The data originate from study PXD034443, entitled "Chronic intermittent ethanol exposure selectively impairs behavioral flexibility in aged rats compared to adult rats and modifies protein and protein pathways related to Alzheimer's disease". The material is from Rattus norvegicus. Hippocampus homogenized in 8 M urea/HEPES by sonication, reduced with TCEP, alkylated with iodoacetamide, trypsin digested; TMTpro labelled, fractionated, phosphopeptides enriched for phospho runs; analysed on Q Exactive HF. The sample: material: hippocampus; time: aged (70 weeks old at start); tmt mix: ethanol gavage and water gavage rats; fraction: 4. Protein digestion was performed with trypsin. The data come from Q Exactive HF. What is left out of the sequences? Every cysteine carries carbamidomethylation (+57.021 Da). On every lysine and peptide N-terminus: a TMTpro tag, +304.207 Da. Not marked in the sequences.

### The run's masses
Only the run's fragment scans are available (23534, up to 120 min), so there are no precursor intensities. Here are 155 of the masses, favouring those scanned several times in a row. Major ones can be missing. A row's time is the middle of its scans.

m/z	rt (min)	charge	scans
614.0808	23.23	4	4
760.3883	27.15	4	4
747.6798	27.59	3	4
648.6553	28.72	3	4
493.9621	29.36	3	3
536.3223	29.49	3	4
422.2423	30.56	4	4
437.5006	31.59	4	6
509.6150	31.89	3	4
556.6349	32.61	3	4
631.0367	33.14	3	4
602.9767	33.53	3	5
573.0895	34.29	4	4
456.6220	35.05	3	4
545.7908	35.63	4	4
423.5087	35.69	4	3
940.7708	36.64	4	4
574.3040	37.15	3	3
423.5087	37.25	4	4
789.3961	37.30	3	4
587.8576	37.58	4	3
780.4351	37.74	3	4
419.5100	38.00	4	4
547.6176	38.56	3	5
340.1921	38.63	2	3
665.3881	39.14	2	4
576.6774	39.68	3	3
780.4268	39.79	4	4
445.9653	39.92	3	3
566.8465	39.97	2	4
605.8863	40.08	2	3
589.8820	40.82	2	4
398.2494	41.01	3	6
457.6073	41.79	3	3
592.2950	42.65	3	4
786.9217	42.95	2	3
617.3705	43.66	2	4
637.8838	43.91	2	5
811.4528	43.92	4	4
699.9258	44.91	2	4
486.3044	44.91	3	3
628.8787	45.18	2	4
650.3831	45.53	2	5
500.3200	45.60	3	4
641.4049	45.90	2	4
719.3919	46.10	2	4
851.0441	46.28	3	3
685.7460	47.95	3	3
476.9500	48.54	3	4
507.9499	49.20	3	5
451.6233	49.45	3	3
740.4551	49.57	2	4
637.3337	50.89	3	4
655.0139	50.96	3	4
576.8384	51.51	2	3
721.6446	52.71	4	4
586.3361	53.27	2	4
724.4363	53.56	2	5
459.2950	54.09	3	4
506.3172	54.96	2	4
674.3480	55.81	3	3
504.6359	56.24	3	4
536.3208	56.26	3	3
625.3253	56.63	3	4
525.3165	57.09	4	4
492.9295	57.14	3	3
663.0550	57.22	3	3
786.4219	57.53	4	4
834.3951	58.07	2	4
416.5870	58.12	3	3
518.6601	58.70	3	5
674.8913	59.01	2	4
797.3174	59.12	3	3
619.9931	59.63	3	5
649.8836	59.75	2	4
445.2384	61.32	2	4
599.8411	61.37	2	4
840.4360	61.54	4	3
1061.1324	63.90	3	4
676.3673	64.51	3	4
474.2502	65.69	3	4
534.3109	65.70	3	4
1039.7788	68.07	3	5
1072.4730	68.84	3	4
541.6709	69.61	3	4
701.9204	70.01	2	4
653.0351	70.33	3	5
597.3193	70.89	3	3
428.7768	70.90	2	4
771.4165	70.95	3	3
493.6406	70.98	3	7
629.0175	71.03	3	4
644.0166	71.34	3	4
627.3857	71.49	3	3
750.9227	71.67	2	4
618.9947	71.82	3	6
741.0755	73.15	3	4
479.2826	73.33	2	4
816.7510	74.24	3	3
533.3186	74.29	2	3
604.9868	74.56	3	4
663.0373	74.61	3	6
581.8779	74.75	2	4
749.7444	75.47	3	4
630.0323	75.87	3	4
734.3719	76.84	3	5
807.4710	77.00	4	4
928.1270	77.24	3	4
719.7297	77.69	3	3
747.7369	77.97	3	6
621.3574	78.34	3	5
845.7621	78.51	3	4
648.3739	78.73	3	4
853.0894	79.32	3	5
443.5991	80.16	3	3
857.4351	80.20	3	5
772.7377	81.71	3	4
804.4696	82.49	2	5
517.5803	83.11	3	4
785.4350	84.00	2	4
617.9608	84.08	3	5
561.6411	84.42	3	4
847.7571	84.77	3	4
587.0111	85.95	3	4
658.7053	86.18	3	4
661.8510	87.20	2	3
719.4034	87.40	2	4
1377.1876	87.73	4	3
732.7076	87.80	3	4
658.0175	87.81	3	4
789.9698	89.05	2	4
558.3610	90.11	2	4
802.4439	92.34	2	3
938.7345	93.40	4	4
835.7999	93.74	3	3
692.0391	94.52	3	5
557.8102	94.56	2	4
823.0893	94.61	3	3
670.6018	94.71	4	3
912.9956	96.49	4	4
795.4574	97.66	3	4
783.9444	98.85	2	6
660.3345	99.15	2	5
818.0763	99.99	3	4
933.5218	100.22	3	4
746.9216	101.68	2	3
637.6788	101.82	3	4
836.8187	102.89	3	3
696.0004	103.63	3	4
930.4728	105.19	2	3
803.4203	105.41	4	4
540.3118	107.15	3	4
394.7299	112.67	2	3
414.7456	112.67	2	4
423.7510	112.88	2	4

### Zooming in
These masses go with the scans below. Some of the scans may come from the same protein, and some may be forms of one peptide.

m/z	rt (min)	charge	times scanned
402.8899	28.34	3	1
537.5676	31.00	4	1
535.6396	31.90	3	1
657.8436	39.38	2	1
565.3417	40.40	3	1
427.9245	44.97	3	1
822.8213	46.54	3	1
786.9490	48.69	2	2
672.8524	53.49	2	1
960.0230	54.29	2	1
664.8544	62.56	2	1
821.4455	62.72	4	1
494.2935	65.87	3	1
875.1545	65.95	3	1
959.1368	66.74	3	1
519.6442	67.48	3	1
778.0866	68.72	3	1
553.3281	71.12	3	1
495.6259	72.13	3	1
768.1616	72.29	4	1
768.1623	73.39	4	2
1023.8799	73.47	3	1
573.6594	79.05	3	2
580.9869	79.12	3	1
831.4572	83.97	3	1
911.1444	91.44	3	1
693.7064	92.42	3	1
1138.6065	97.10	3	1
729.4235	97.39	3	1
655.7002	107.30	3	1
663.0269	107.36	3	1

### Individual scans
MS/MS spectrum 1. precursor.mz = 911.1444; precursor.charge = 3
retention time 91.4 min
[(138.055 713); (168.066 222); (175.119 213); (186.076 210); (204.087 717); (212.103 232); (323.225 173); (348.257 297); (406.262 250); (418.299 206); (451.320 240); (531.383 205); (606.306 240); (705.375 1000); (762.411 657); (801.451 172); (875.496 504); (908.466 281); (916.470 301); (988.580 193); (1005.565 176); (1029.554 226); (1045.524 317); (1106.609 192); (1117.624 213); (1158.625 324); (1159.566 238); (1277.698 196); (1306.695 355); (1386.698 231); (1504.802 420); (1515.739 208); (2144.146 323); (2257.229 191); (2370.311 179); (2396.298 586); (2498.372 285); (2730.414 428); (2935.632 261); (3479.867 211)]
What it could be:
#1 TPW(+15.99)GIIEVENLNHCEFALLR | tentative
#2 TP(+15.99)WGIIEVENLNHCEFALLR | speculative
Source protein: Neuronal-specific septin-3 (Septin3, Q9WU34), if the peptide is right
Fragment assignments under the best match:
mz,ion
175.119,y1
908.466,y7
1045.524,y8
1159.566,y9
1386.698,y11
1515.739,y12
406.262,b1
762.411,b4
875.496,b5
988.580,b6
1117.624,b7

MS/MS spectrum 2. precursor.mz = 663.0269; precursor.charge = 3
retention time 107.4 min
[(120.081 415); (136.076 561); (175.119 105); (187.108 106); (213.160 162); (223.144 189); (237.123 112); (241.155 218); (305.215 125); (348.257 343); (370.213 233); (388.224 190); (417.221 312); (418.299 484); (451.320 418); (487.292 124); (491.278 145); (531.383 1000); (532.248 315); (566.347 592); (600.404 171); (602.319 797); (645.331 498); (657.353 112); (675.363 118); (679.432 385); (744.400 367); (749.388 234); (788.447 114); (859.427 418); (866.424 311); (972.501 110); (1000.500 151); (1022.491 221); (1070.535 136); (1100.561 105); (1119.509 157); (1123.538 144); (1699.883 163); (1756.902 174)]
What it could be:
#1 ADPSIVQALSLYDGLV with a sodium ion in place of a proton (+21.982 Da) (unlocalised) | tentative
Source protein: Neuronal calcium sensor 1 (Ncs1, P62168), if the peptide is right
Fragment assignments:
mz,ion
972.501,y9
1100.561,y10
491.278,b2
675.363,b4
788.447,b5
1699.883,b13
1756.902,b14
213.160,y2-H2O
348.257,a1
657.353,p-NH3 3+
136.076,immonium Y
305.215,cleaved tag

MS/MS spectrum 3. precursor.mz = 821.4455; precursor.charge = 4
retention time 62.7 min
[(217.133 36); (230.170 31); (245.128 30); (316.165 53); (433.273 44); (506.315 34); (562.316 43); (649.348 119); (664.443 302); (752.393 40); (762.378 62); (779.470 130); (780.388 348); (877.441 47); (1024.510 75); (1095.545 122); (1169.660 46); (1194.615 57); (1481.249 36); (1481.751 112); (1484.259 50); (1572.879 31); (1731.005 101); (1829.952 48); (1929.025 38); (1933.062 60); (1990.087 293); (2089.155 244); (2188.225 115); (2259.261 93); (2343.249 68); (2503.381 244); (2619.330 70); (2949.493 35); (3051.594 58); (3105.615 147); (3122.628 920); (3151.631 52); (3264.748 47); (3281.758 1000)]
What it could be:
#1 QESMPFAVVGSDKEYQVN(+0.98)GKR | firm
Source protein: Neuronal-specific septin-3 (Septin3, Q9WU34)
Fragment assignments:
mz,ion
664.443,y3
779.470,y4
1169.660,y7
1731.005,y9
1933.062,y11
1990.087,y12
2089.155,y13
2188.225,y14
2259.261,y15
2503.381,y17
433.273,b1
562.316,b2
649.348,b3
780.388,b4
877.441,b5
1024.510,b6
1095.545,b7
1194.615,b8
2619.330,b18
762.378,b4-H2O
752.393,a4
217.133,int(PF-CO)
245.128,int(PF)
316.165,int(PFA)

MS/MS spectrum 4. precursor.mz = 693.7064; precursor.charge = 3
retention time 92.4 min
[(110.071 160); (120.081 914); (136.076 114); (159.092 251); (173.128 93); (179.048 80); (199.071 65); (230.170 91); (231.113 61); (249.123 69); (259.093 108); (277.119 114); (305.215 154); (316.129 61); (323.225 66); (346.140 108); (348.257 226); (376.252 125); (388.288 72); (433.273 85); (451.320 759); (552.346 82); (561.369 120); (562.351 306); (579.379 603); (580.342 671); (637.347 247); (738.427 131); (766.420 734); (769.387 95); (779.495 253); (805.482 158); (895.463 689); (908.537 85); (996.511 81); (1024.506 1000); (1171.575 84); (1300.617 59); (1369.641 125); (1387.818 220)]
What it could be:
#1 AGFWEEFESLQK | firm
Source protein: Tyrosine-protein phosphatase non-receptor type 6 (Ptpn6, P81718)
Fragment assignments:
mz,ion
451.320,y1
579.379,y2
779.495,y4
908.537,y5
376.252,b1
433.273,b2
580.342,b3
766.420,b4
895.463,b5
1024.506,b6
1171.575,b7
1300.617,b8
561.369,y2-H2O
562.351,y2-NH3
1369.641,b9-H2O
348.257,a1
552.346,a3
738.427,a4
996.511,a6
249.123,int(EF-CO)
259.093,int(EE)
277.119,int(EF)
316.129,int(WE)
120.081,immonium F
159.092,immonium W
305.215,cleaved tag

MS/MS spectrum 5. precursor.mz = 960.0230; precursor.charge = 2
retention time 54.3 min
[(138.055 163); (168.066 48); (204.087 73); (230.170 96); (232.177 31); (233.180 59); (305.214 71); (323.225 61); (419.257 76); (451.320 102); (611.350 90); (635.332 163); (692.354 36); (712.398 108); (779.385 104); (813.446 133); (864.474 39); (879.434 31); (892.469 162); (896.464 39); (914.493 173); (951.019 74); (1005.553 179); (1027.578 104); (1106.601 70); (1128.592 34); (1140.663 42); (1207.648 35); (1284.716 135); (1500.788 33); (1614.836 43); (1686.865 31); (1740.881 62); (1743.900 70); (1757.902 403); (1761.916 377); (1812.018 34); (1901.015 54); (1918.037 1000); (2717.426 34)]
What it could be:
#1 NTDGSLLTTTCK | firm
Source protein: Coronin (Coro2b, F1LMV9)
Fragment assignments:
mz,ion
451.320,y1
611.350,y2
712.398,y3
813.446,y4
914.493,y5
1027.578,y6
1140.663,y7
1284.716,y9
1500.788,y11
419.257,b1
635.332,b3
692.354,b4
779.385,b5
892.469,b6
1005.553,b7
1106.601,b8
1207.648,b9
864.474,a6
951.019,p-H2O 2+
305.214,cleaved tag

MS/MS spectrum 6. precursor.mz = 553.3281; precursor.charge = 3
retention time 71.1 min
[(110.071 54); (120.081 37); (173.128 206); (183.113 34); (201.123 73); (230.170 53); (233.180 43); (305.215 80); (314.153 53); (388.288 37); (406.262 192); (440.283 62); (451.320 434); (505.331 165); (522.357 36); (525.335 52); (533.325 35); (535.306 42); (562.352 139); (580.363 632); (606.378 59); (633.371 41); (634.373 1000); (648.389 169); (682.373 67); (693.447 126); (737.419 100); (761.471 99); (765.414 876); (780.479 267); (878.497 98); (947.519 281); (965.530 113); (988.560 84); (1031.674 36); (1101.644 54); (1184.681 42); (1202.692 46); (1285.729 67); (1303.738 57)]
What it could be:
#1 TVEMISIEK | firm
Source protein: Calmodulin-regulated spectrin-associated protein 1 (Camsap1, D3Z8E6)
Fragment assignments:
mz,ion
451.320,y1
580.363,y2
693.447,y3
780.479,y4
406.262,b1
505.331,b2
634.373,b3
765.414,b4
878.497,b5
965.530,b6
562.352,y2-H2O
947.519,b6-H2O
606.378,a3
737.419,a4
173.128,int(IS-CO)
183.113,int(IS-H2O)
201.123,int(IS)
305.215,cleaved tag

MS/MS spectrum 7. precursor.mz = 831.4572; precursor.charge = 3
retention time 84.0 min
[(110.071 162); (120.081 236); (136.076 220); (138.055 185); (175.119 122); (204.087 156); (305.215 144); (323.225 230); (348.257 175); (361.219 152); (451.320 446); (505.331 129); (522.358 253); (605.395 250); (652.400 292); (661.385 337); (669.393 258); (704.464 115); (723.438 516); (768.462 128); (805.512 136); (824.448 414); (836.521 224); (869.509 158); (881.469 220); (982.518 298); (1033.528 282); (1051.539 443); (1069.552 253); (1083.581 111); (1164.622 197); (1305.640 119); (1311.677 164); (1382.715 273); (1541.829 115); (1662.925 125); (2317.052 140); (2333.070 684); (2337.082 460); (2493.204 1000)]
What it could be:
#1 ENLYGTSLEAIQTVM(+15.99)AK | firm
Source protein: MAGUK p55 subfamily member 3 (Mpp3, O88954)
Fragment assignments:
mz,ion
451.320,y1
522.358,y2
669.393,y3
768.462,y4
869.509,y5
661.385,b3
824.448,b4
881.469,b5
982.518,b6
1069.552,b7
1311.677,b9
1382.715,b10
505.331,y2-NH3
605.395,y3-CH4SO
704.464,y4-CH4SO
805.512,y5-CH4SO
1051.539,b7-H2O
1164.622,b8-H2O
136.076,immonium Y
305.215,cleaved tag

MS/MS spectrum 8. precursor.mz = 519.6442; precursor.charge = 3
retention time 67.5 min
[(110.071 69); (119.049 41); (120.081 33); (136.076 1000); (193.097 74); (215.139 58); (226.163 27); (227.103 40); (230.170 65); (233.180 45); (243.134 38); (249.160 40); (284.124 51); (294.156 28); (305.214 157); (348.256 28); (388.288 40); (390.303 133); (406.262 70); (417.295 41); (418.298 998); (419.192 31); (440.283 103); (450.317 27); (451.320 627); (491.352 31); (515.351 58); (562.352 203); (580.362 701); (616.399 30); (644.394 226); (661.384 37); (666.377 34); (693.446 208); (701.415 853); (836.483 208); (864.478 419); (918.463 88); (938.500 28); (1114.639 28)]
What it could be:
#1 LPEGYLEK | firm
Source protein: Cyclin-dependent kinase 16 (Cdk16, Q63686)
Fragment assignments:
mz,ion
451.320,y1
226.163,y1 2+
580.362,y2
693.446,y3
418.298,b1
515.351,b2
644.394,b3
701.415,b4
864.478,b5
562.352,y2-H2O
390.303,a1
616.399,a3
836.483,a5
215.139,int(LE-CO)
227.103,int(PE)
243.134,int(LE)
284.124,int(PEG)
136.076,immonium Y
305.214,cleaved tag

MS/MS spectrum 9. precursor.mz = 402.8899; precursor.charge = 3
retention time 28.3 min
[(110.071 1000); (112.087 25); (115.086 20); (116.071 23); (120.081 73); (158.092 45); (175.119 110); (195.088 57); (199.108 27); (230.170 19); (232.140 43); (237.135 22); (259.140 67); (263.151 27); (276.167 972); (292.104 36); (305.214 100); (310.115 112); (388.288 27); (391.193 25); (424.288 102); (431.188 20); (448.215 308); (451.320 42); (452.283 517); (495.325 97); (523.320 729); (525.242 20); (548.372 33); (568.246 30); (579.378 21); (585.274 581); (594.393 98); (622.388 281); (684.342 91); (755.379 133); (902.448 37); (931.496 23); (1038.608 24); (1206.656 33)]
What it could be:
#1 FAVHGDTR | firm
Source protein: Tubulin polymerization-promoting protein (Tppp, D3ZQL7)
Fragment assignments:
mz,ion
175.119,y1
276.167,y2
391.193,y3
448.215,y4
585.274,y5
684.342,y6
755.379,y7
452.283,b1
523.320,b2
622.388,b3
931.496,b6
158.092,y1-NH3
259.140,y2-NH3
431.188,y4-NH3
568.246,y5-NH3
424.288,a1
495.325,a2
594.393,a3
1206.656,p
195.088,int(HG)
237.135,int(VH)
310.115,int(HGD)
110.071,immonium H
112.087,immonium R-NH3
120.081,immonium F
305.214,cleaved tag

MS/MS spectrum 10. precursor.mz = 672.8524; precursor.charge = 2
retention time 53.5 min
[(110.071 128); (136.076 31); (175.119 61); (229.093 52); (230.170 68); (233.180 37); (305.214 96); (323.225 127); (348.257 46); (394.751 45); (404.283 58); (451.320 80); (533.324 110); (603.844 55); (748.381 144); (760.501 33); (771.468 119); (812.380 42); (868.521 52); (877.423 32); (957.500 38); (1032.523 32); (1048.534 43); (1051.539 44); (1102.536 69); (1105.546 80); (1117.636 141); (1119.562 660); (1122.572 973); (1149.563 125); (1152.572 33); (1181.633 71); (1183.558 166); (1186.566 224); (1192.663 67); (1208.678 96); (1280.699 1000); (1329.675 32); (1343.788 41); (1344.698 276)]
What it could be:
#1 VEVRPMM(+15.99)Y | speculative
#2 VEVRPM(+15.99)MY | speculative
Source protein: Dihydrolipoyllysine-residue succinyltransferase component of 2-oxoglutarate dehydrogenase complex, mitochondrial (Dlst, Q01205), if the peptide is right
Fragment assignments under the best match:
mz,ion
812.380,y6
404.283,b1
533.324,b2
394.751,b4 2+
748.381,y6-CH4SO
877.423,y7-CH4SO
771.468,b4-NH3
868.521,b5-NH3
1344.698,p
136.076,immonium Y
305.214,cleaved tag

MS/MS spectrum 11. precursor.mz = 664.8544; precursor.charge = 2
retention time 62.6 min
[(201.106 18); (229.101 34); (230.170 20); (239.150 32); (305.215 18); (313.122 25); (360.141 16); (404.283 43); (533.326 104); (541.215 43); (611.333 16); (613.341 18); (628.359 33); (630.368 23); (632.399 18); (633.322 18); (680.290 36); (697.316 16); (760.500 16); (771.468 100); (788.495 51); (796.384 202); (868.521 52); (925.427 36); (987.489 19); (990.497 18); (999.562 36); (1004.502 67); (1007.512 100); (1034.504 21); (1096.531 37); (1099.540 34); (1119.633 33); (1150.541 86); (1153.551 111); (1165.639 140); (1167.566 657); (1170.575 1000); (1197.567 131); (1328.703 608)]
What it could be:
#1 VEVRPMMY | firm
Source protein: Dihydrolipoyllysine-residue succinyltransferase component of 2-oxoglutarate dehydrogenase complex, mitochondrial (Dlst, Q01205)
Fragment assignments:
mz,ion
313.122,y2
541.215,y4
697.316,y5
796.384,y6
925.427,y7
404.283,b1
533.326,b2
632.399,b3
788.495,b4
680.290,y5-NH3
771.468,b4-NH3
868.521,b5-NH3
999.562,b6-NH3
760.500,a4
1328.703,p
305.215,cleaved tag

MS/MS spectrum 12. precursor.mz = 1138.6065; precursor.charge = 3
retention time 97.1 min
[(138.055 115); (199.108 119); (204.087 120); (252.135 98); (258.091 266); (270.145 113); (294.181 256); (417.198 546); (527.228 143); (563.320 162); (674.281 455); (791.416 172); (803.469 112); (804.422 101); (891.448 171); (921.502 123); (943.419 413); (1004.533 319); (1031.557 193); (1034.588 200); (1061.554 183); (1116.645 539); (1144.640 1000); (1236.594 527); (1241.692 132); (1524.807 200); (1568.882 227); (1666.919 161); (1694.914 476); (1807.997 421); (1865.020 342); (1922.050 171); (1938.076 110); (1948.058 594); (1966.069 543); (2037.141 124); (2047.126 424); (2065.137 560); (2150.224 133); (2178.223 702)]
What it could be:
#1 RLNDNGGLPPGEGLLGTVLPPVPATPCPTAE | firm
Source protein: Neuronal-specific septin-3 (Septin3, Q9WU34)
Fragment assignments:
mz,ion
417.198,y4
674.281,y6
943.419,y9
1236.594,y12
803.469,b4
1031.557,b7
1144.640,b8
1241.692,b9
1524.807,b12
791.416,b13 2+
1694.914,b14
1807.997,b15
1865.020,b16
1966.069,b17
2065.137,b18
2178.223,b19
1948.058,b17-H2O
2047.126,b18-H2O
1116.645,a8
1666.919,a14
1938.076,a17
2037.141,a18
2150.224,a19
199.108,int(TP)
252.135,int(PPG)
258.091,int(PC)
270.145,int(PAT)
294.181,int(PPV)
527.228,int(PATPC)
563.320,int(PPVPAT)

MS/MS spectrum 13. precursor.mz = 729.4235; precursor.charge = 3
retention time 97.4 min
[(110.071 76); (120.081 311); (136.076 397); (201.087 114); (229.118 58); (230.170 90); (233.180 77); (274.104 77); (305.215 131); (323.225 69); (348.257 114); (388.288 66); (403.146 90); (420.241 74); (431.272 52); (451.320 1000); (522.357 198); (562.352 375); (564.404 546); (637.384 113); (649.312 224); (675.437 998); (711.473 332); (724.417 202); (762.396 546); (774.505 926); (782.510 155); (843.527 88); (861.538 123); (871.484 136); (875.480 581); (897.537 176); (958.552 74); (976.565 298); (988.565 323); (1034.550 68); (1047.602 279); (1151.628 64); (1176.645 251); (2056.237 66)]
What it could be:
#1 SGILVSDAELDAFLK | firm
Source protein: Zinc finger FYVE domain-containing protein 16 (Zfyve16, D4ADF6)
Fragment assignments:
mz,ion
451.320,y1
564.404,y2
711.473,y3
782.510,y4
897.537,y5
562.352,b3
675.437,b4
774.505,b5
861.538,b6
976.565,b7
1047.602,b8
1176.645,b9
843.527,b6-H2O
958.552,b7-H2O
201.087,int(AE)
229.118,int(LD)
274.104,int(SDA)
403.146,int(SDAE)
120.081,immonium F
305.215,cleaved tag

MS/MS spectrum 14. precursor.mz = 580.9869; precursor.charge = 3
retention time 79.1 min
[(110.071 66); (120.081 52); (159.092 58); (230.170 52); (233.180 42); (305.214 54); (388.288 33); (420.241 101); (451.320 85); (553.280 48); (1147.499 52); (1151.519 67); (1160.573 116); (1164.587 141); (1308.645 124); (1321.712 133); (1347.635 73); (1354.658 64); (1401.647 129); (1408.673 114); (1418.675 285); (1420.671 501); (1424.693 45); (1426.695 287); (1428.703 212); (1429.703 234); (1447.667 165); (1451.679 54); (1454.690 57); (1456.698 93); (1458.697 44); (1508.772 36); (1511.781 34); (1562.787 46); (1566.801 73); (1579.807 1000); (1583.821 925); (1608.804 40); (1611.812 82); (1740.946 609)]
What it could be: unassigned

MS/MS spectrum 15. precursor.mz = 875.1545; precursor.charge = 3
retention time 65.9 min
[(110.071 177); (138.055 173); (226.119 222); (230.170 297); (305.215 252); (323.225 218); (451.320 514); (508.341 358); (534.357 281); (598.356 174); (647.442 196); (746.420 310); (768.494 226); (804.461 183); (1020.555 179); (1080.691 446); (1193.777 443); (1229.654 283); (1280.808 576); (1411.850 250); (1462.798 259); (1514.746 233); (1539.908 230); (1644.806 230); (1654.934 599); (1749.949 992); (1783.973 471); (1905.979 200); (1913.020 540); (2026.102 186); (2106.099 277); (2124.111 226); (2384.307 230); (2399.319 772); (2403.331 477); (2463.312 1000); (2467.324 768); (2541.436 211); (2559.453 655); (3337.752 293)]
What it could be:
#1 KLTELSMQDEELM(+15.99)K | firm
Source protein: Mitochondrial import inner membrane translocase subunit Tim10 (Timm10, P62074)
Fragment assignments:
mz,ion
451.320,y1
598.356,y2
1080.691,b4
1193.777,b5
1280.808,b6
1411.850,b7
1539.908,b8
1654.934,b9
1783.973,b10
1913.020,b11
2026.102,b12
534.357,y2-CH4SO
647.442,y3-CH4SO
1020.555,y6-CH4SO
305.215,cleaved tag

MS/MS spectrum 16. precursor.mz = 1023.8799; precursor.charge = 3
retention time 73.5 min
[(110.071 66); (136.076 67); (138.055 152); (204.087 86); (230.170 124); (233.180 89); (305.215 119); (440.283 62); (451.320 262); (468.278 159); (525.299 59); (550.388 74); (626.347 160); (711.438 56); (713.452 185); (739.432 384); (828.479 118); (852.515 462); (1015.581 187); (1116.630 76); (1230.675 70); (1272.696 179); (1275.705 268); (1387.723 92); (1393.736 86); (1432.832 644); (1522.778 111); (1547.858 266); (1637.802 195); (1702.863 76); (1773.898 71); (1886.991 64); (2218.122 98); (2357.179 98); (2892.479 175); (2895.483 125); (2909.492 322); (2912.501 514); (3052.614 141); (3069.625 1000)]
What it could be:
#1 YGTLIYTNYEN(+0.98)GKDDYVK | firm
Source protein: Glutathione S-transferase P (Gstp1, P04906)
Fragment assignments:
mz,ion
451.320,y1
550.388,y2
713.452,y3
828.479,y4
1432.832,y7
1547.858,y8
2218.122,y13
468.278,b1
525.299,b2
626.347,b3
739.432,b4
852.515,b5
1015.581,b6
1116.630,b7
1230.675,b8
1393.736,b9
1522.778,b10
1637.802,b11
2357.179,b15
440.283,a1
711.438,a4
3069.625,p
136.076,immonium Y
305.215,cleaved tag

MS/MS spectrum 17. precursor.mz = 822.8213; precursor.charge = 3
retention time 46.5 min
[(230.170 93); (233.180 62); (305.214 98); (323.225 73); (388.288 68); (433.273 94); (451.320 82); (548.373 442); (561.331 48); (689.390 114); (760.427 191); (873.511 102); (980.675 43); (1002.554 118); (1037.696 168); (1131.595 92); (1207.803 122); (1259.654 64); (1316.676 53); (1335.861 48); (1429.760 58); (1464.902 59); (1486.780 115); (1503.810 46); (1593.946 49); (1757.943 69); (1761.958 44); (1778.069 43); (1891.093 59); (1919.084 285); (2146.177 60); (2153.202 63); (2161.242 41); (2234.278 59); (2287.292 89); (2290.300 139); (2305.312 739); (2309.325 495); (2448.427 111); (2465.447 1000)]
What it could be:
#1 QQQALEEQGLGKPK | firm
Source protein: Calmodulin-regulated spectrin-associated protein 1 (Camsap1, D3Z8E6)
Fragment assignments:
mz,ion
451.320,y1
548.373,y2
980.675,y3
1037.696,y4
1207.803,y6
1335.861,y7
1464.902,y8
1593.946,y9
1778.069,y11
433.273,b1
561.331,b2
689.390,b3
760.427,b4
873.511,b5
1002.554,b6
1131.595,b7
1259.654,b8
1316.676,b9
1429.760,b10
1486.780,b11
1919.084,b12
1891.093,a12
305.214,cleaved tag

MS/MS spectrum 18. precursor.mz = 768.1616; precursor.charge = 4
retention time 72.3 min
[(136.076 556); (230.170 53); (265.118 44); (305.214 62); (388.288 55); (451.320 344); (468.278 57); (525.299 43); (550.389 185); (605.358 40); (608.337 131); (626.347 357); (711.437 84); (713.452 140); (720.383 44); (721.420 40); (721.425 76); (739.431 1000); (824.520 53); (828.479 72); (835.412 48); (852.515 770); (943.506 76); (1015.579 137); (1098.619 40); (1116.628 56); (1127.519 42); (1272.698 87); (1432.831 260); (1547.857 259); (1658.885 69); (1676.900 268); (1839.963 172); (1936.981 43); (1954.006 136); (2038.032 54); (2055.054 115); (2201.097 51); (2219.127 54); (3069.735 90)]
Same neutral mass as scan 16, in a different charge state. The peaks in common include that scan's b6, b7, y1, y2, y3, y4, y7 and y8.
What it could be:
#1 YGTLIYTNYEN(+0.98)GKDDYVK | firm
Source protein: Glutathione S-transferase P (Gstp1, P04906)
Fragment assignments:
mz,ion
451.320,y1
550.389,y2
713.452,y3
828.479,y4
943.506,y5
1432.831,y7
1547.857,y8
1676.900,y9
1839.963,y10
1954.006,y11
2055.054,y12
468.278,b1
525.299,b2
626.347,b3
739.431,b4
852.515,b5
1015.579,b6
1116.628,b7
1658.885,y9-H2O
1936.981,y11-NH3
2038.032,y12-NH3
2201.097,y13-NH3
608.337,b3-H2O
721.420,b4-H2O
1098.619,b7-H2O
711.437,a4
824.520,a5
265.118,int(YT)
605.358,int(N(+0.98)GK)
720.383,int(N(+0.98)GKD)
136.076,immonium Y
305.214,cleaved tag

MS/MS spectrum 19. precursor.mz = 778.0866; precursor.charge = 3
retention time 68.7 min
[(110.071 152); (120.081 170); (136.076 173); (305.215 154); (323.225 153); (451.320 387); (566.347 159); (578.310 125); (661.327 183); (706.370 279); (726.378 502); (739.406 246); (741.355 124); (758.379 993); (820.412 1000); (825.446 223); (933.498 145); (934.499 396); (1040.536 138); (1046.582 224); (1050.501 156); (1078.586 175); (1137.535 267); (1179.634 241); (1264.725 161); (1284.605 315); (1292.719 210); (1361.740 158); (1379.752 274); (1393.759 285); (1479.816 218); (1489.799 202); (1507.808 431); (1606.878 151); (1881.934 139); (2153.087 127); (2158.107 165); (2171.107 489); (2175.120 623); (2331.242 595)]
What it could be:
#1 YRDPLETLSQVCDK | firm
Source protein: Ac2-233 (Igtp, Q7TPJ1)
Fragment assignments:
mz,ion
451.320,y1
566.347,y2
726.378,y3
825.446,y4
1040.536,y6
739.406,b3
1078.586,b6
1179.634,b7
1292.719,b8
1379.752,b9
1507.808,b10
1606.878,b11
1881.934,b13
1361.740,b9-H2O
1489.799,b10-H2O
1264.725,a8
1479.816,a10
136.076,immonium Y
305.215,cleaved tag
Likely interfering peptide: EGSQNLLFSYQPPQSSSR [z=3] - b3 578.310, y6 661.327, b4 706.370, y7 758.379, b5 820.412, b6 933.498, b7 1046.582

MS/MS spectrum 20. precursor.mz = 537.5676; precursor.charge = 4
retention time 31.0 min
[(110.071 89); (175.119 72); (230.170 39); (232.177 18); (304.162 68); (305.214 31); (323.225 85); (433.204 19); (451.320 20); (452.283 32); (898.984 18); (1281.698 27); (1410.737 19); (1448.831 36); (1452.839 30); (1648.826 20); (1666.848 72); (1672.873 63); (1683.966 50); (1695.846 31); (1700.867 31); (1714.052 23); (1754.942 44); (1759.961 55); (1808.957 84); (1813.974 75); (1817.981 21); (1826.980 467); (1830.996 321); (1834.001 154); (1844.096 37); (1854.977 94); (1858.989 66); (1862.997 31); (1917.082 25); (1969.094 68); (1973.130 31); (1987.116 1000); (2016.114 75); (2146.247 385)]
What it could be:
#1 KESLSKEEER | good
Source protein: Iron-sulfur clusters transporter ABCB7, mitochondrial (Abcb7, Q704E8)
Fragment assignments:
mz,ion
175.119,y1
304.162,y2
433.204,y3
1281.698,y8
1410.737,y9
1844.096,b8
1973.130,b9
305.214,cleaved tag

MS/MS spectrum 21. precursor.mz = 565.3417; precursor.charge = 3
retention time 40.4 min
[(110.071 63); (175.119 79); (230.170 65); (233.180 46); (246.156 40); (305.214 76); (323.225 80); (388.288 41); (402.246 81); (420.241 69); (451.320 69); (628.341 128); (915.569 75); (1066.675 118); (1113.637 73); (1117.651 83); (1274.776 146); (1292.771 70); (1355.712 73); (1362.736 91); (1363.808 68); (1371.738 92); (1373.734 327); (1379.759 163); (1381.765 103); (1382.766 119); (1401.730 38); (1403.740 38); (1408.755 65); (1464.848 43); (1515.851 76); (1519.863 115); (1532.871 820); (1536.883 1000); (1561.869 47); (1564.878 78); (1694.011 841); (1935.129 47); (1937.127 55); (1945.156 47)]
What it could be:
#1 DLTKPEAVGR | good
Source protein: Zinc finger protein 37 (Zfp37, A0A8I6AAE9)
Fragment assignments:
mz,ion
175.119,y1
402.246,y4
628.341,y6
1274.776,y9
420.241,b1
1066.675,b4
1292.771,b6
1363.808,b7
1694.011,p
305.214,cleaved tag

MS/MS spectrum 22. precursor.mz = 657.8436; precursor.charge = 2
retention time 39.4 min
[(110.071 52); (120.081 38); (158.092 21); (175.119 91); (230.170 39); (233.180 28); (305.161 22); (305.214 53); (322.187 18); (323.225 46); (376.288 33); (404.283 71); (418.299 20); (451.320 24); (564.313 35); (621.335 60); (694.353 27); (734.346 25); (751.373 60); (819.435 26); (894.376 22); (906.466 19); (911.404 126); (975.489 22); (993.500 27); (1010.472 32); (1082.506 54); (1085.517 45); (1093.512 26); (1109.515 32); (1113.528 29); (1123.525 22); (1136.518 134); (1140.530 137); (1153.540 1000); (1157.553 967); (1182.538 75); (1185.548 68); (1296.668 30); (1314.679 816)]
What it could be:
#1 VCGPTSSFR | firm
Source protein: DDHD domain containing 1 (Ddhd1, A0A8I5ZSB2)
Fragment assignments:
mz,ion
175.119,y1
322.187,y2
694.353,y6
751.373,y7
911.404,y8
404.283,b1
564.313,b2
621.335,b3
819.435,b5
906.466,b6
993.500,b7
158.092,y1-NH3
305.161,y2-NH3
734.346,y7-NH3
894.376,y8-NH3
975.489,b7-H2O
376.288,a1
1314.679,p
120.081,immonium F
305.214,cleaved tag

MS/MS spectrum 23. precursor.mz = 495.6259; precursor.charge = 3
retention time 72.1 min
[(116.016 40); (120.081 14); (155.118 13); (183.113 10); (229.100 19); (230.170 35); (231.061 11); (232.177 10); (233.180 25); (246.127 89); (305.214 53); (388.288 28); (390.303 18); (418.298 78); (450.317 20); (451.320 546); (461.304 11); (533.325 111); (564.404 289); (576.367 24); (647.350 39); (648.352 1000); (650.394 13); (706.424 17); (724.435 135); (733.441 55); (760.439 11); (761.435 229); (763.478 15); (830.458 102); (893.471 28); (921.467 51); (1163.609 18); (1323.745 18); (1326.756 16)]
What it could be:
#1 LDDICLK | firm
Source protein: Calmodulin-regulated spectrin-associated protein 1 (Camsap1, D3Z8E6)
Fragment assignments:
mz,ion
451.320,y1
564.404,y2
724.435,y3
418.298,b1
533.325,b2
648.352,b3
761.435,b4
921.467,b5
706.424,y3-H2O
390.303,a1
733.441,a4
893.471,a5
231.061,int(DD)
305.214,cleaved tag

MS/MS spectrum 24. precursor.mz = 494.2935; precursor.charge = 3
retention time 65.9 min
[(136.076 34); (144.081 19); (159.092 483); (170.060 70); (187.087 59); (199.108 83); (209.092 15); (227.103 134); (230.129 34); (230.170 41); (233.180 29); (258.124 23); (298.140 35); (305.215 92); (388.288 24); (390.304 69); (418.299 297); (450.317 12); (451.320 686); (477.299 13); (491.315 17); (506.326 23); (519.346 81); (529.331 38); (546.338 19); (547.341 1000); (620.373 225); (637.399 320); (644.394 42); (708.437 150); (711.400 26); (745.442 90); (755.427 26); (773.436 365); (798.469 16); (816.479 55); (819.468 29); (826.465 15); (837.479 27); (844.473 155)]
What it could be:
#1 LEPEAWK | firm
Source protein: Phosphatidylinositol transfer protein alpha isoform (Pitpna, P16446)
Fragment assignments:
mz,ion
451.320,y1
637.399,y2
708.437,y3
837.479,y4
418.299,b1
547.341,b2
644.394,b3
773.436,b4
844.473,b5
620.373,y2-NH3
819.468,y4-H2O
529.331,b2-H2O
755.427,b4-H2O
826.465,b5-H2O
390.304,a1
519.346,a2
745.442,a4
816.479,a5
199.108,int(EP-CO)
209.092,int(EP-H2O)
227.103,int(EP)
230.129,int(AW-CO)
258.124,int(AW)
298.140,int(PEA)
159.092,immonium W
305.215,cleaved tag

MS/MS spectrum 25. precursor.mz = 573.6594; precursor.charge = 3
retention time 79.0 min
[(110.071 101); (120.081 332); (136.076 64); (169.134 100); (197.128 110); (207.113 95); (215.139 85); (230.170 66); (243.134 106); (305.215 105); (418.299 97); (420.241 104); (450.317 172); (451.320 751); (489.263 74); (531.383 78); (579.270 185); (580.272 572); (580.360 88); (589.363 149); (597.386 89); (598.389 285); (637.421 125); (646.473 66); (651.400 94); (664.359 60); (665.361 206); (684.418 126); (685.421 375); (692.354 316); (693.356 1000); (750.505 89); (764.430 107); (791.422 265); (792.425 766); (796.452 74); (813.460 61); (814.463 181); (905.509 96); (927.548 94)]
What it could be:
#1 DCLVLESFK | firm
Source protein: Phosphatidylinositol 4-phosphate 5-kinase type-1 gamma (Pip5k1c, Q5I6B8)
Fragment assignments:
mz,ion
451.320,y1
598.389,y2
685.421,y3
814.463,y4
927.548,y5
420.241,b1
580.272,b2
693.356,b3
792.425,b4
905.509,b5
796.452,y4-H2O
665.361,a3
764.430,a4
215.139,int(LE-CO)
243.134,int(LE)
120.081,immonium F
305.215,cleaved tag

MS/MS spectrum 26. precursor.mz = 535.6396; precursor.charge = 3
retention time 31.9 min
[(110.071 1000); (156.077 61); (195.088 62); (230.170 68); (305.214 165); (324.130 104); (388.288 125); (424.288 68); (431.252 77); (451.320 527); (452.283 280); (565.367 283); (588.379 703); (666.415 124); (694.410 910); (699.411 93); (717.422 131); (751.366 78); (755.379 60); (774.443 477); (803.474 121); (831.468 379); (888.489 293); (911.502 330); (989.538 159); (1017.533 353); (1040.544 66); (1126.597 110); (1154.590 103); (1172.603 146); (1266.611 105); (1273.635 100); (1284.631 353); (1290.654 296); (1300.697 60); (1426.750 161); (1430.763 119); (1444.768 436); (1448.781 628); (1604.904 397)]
What it could be:
#1 FLEHGEHK | firm
Source protein: MAGUK p55 subfamily member 3 (Mpp3, O88954)
Fragment assignments:
mz,ion
451.320,y1
588.379,y2
717.422,y3
774.443,y4
911.502,y5
1040.544,y6
452.283,b1
565.367,b2
694.410,b3
831.468,b4
888.489,b5
1017.533,b6
1154.590,b7
699.411,y3-H2O
424.288,a1
666.415,a3
803.474,a4
989.538,a6
1126.597,a7
1604.904,p
195.088,int(HG)
324.130,int(EHG)
110.071,immonium H
305.214,cleaved tag

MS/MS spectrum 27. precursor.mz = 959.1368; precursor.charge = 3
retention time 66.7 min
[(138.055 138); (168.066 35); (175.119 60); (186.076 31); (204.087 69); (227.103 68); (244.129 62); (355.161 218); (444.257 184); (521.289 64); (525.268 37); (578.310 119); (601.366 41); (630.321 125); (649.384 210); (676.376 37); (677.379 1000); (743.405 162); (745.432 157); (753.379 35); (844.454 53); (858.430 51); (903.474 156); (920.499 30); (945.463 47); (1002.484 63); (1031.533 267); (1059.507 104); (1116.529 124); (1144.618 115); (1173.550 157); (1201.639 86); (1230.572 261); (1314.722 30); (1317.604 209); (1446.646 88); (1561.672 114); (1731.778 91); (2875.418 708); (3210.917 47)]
What it could be:
#1 TN(+0.98)GVPEQIGLDESGGGGGSDLGEAPTR | firm
Source protein: Cyclin-dependent kinase 16 (Cdk16, Q63686)
Fragment assignments:
mz,ion
175.119,y1
444.257,y4
630.321,y6
743.405,y7
858.430,y8
945.463,y9
1002.484,y10
1059.507,y11
1116.529,y12
1173.550,y13
1230.572,y14
1317.604,y15
1446.646,y16
1561.672,y17
1731.778,y19
521.289,b2
578.310,b3
677.379,b4
903.474,b6
1031.533,b7
1144.618,b8
1201.639,b9
1314.722,b10
649.384,a4
227.103,int(PE)
355.161,int(PEQ)
525.268,int(PEQIG)

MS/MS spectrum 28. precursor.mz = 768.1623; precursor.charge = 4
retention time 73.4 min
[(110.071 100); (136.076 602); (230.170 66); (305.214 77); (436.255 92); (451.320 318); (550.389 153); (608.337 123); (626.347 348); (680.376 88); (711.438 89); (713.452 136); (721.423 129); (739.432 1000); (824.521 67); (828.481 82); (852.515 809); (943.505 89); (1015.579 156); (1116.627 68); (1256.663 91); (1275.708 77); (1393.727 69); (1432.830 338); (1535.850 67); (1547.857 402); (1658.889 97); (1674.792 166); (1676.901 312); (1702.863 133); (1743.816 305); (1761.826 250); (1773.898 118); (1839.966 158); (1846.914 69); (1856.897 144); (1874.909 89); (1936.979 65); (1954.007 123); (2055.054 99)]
The same neutral mass as scan 16, in a different charge state and at about the same time. The peaks in common include scan 16's b7, b9, y1, y2, y3, y4, y7 and y8.
What it could be:
#1 YGTLIYTNYEN(+0.98)GKDDYVK | firm
Source protein: Glutathione S-transferase P (Gstp1, P04906)
Fragment assignments:
mz,ion
451.320,y1
550.389,y2
713.452,y3
828.481,y4
943.505,y5
1432.830,y7
1547.857,y8
1676.901,y9
1839.966,y10
1954.007,y11
2055.054,y12
626.347,b3
739.432,b4
852.515,b5
1015.579,b6
1116.627,b7
1393.727,b9
1658.889,y9-H2O
1936.979,y11-NH3
608.337,b3-H2O
721.423,b4-H2O
711.438,a4
824.521,a5
136.076,immonium Y
305.214,cleaved tag

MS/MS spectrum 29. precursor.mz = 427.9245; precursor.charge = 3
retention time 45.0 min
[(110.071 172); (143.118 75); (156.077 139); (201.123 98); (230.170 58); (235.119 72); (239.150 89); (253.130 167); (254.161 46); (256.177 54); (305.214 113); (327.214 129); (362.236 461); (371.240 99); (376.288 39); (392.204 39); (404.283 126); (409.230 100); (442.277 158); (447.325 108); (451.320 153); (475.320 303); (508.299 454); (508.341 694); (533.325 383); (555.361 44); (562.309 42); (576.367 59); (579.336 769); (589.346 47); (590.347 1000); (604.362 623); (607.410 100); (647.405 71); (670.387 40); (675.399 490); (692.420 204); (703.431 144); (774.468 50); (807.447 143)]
What it could be:
#1 GIDLAVRPH | firm
Source protein: Zinc phosphodiesterase ELAC protein 2 (Elac2, A0A8I6AHK2)
Fragment assignments:
mz,ion
156.077,y1
253.130,y2
409.230,y3
508.299,y4
579.336,y5
692.420,y6
807.447,y7
362.236,b1
475.320,b2
590.347,b3
703.431,b4
774.468,b5
235.119,y2-H2O
392.204,y3-NH3
562.309,y5-NH3
675.399,y6-NH3
447.325,a2
254.161,int(RP)
256.177,int(VR)
327.214,int(AVR)
110.071,immonium H
305.214,cleaved tag

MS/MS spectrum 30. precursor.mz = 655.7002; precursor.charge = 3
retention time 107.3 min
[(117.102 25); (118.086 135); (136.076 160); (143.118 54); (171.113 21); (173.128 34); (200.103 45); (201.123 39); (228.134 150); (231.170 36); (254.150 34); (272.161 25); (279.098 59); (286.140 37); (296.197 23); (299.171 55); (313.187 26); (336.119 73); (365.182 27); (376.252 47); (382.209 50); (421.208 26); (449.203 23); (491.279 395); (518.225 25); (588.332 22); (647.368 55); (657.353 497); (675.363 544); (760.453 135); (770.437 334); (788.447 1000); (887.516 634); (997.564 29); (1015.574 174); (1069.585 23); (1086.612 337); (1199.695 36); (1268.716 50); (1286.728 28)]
What it could be:
#1 ADPSIVQALSLYDGLV | firm
Source protein: Neuronal calcium sensor 1 (Ncs1, P62168)
Fragment assignments:
mz,ion
118.086,y1
231.170,y2
376.252,b1
491.279,b2
588.332,b3
675.363,b4
788.447,b5
887.516,b6
1015.574,b7
1086.612,b8
1199.695,b9
1286.728,b10
657.353,b4-H2O
770.437,b5-H2O
997.564,b7-H2O
1069.585,b8-NH3
1268.716,b10-H2O
647.368,a4
760.453,a5
143.118,int(GL-CO)
171.113,int(GL)
173.128,int(SI-CO)
200.103,int(QA)
201.123,int(SI)
228.134,int(VQ)
254.150,int(ALS-H2O)
272.161,int(ALS)
279.098,int(YD)
286.140,int(DGL)
299.171,int(VQA)
313.187,int(QAL)
336.119,int(YDG)
449.203,int(LYDG)
136.076,immonium Y

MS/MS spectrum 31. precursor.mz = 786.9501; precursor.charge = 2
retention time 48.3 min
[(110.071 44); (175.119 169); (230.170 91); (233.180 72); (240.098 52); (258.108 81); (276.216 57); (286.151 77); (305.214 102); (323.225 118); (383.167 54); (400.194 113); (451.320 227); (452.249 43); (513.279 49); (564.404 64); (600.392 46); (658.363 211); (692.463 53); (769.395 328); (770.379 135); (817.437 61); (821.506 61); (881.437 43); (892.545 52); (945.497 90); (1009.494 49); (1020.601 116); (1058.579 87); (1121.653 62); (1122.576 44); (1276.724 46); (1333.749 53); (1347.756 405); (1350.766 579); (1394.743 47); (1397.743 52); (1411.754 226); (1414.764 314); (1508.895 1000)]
What it could be:
#1 M(+15.99)TGAAEQIK | good
Source protein: Translationally-controlled tumor protein (Tpt1, P63029)
Fragment assignments:
mz,ion
451.320,y1
564.404,y2
692.463,y3
821.506,y4
892.545,y5
1020.601,y7
1121.653,y8
452.249,b1
881.437,b6
1009.494,b7
1122.576,b8
817.437,b6-CH4SO
945.497,b7-CH4SO
1058.579,b8-CH4SO
305.214,cleaved tag

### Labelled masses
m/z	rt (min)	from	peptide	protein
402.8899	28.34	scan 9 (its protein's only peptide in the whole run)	FAVHGDTR	Tppp (rests on one peptide)
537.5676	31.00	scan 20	KESLSKEEER	Abcb7
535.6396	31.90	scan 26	FLEHGEHK	Mpp3
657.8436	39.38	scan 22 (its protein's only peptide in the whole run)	VCGPTSSFR	Ddhd1 (rests on one peptide)
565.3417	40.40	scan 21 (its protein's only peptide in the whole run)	DLTKPEAVGR	Zfp37 (rests on one peptide)
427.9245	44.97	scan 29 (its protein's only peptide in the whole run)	GIDLAVRPH	Elac2 (rests on one peptide)
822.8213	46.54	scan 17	QQQALEEQGLGKPK	Camsap1
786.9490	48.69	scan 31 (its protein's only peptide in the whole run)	M(+15.99)TGAAEQIK	Tpt1 (rests on one peptide)
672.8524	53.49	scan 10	VEVRPMM(+15.99)Y (only a guess)	Dlst, if the peptide is right
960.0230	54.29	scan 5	NTDGSLLTTTCK	Coro2b
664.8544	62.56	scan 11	VEVRPMMY	Dlst
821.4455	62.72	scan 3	QESMPFAVVGSDKEYQVN(+0.98)GKR	Septin3
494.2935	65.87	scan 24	LEPEAWK	Pitpna
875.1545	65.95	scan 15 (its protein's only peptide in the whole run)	KLTELSMQDEELM(+15.99)K	Timm10 (rests on one peptide)
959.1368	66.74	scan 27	TN(+0.98)GVPEQIGLDESGGGGGSDLGEAPTR	Cdk16
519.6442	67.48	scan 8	LPEGYLEK	Cdk16
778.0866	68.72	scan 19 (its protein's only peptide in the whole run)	YRDPLETLSQVCDK	Igtp (rests on one peptide)
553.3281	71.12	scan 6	TVEMISIEK	Camsap1
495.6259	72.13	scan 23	LDDICLK	Camsap1
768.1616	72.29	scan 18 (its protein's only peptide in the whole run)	YGTLIYTNYEN(+0.98)GKDDYVK	Gstp1 (rests on one peptide)
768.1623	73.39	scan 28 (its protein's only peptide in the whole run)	YGTLIYTNYEN(+0.98)GKDDYVK	Gstp1 (rests on one peptide)
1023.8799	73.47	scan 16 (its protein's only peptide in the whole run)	YGTLIYTNYEN(+0.98)GKDDYVK	Gstp1 (rests on one peptide)
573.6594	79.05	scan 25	DCLVLESFK	Pip5k1c
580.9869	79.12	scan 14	no label	-
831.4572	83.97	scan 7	ENLYGTSLEAIQTVM(+15.99)AK	Mpp3
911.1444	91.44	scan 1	TPW(+15.99)GIIEVENLNHCEFALLR (uncertain)	Septin3, if the peptide is right
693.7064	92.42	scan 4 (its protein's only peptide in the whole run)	AGFWEEFESLQK	Ptpn6 (rests on one peptide)
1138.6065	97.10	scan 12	RLNDNGGLPPGEGLLGTVLPPVPATPCPTAE	Septin3
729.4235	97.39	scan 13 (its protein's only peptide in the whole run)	SGILVSDAELDAFLK	Zfyve16 (rests on one peptide)
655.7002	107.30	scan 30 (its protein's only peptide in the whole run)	ADPSIVQALSLYDGLV	Ncs1 (rests on one peptide)
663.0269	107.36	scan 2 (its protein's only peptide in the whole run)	ADPSIVQALSLYDGLV + a sodium ion in place of a proton (+21.982 Da) (site open) (only a guess)	Ncs1, if the peptide is right (rests on one peptide)

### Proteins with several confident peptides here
- Scans 3 and 12: 2 peptides of Neuronal-specific septin-3 (Septin3, Q9WU34). These scans cover residues 256-276 and 328-358 of its 358 residues. Scan 1 may belong here too.
- Scans 6, 17 and 23: 3 peptides of Calmodulin-regulated spectrin-associated protein 1 (Camsap1, D3Z8E6). These scans cover residues 155-163, 287-293 and 1351-1364 of its 1604 residues.
- Scans 7 and 26: 2 peptides of MAGUK p55 subfamily member 3 (Mpp3, O88954). These scans cover residues 451-475 of its 585 residues.
- Scans 8 and 27: 2 peptides of Cyclin-dependent kinase 16 (Cdk16, Q63686). These scans cover residues 24-50 and 126-133 of its 496 residues.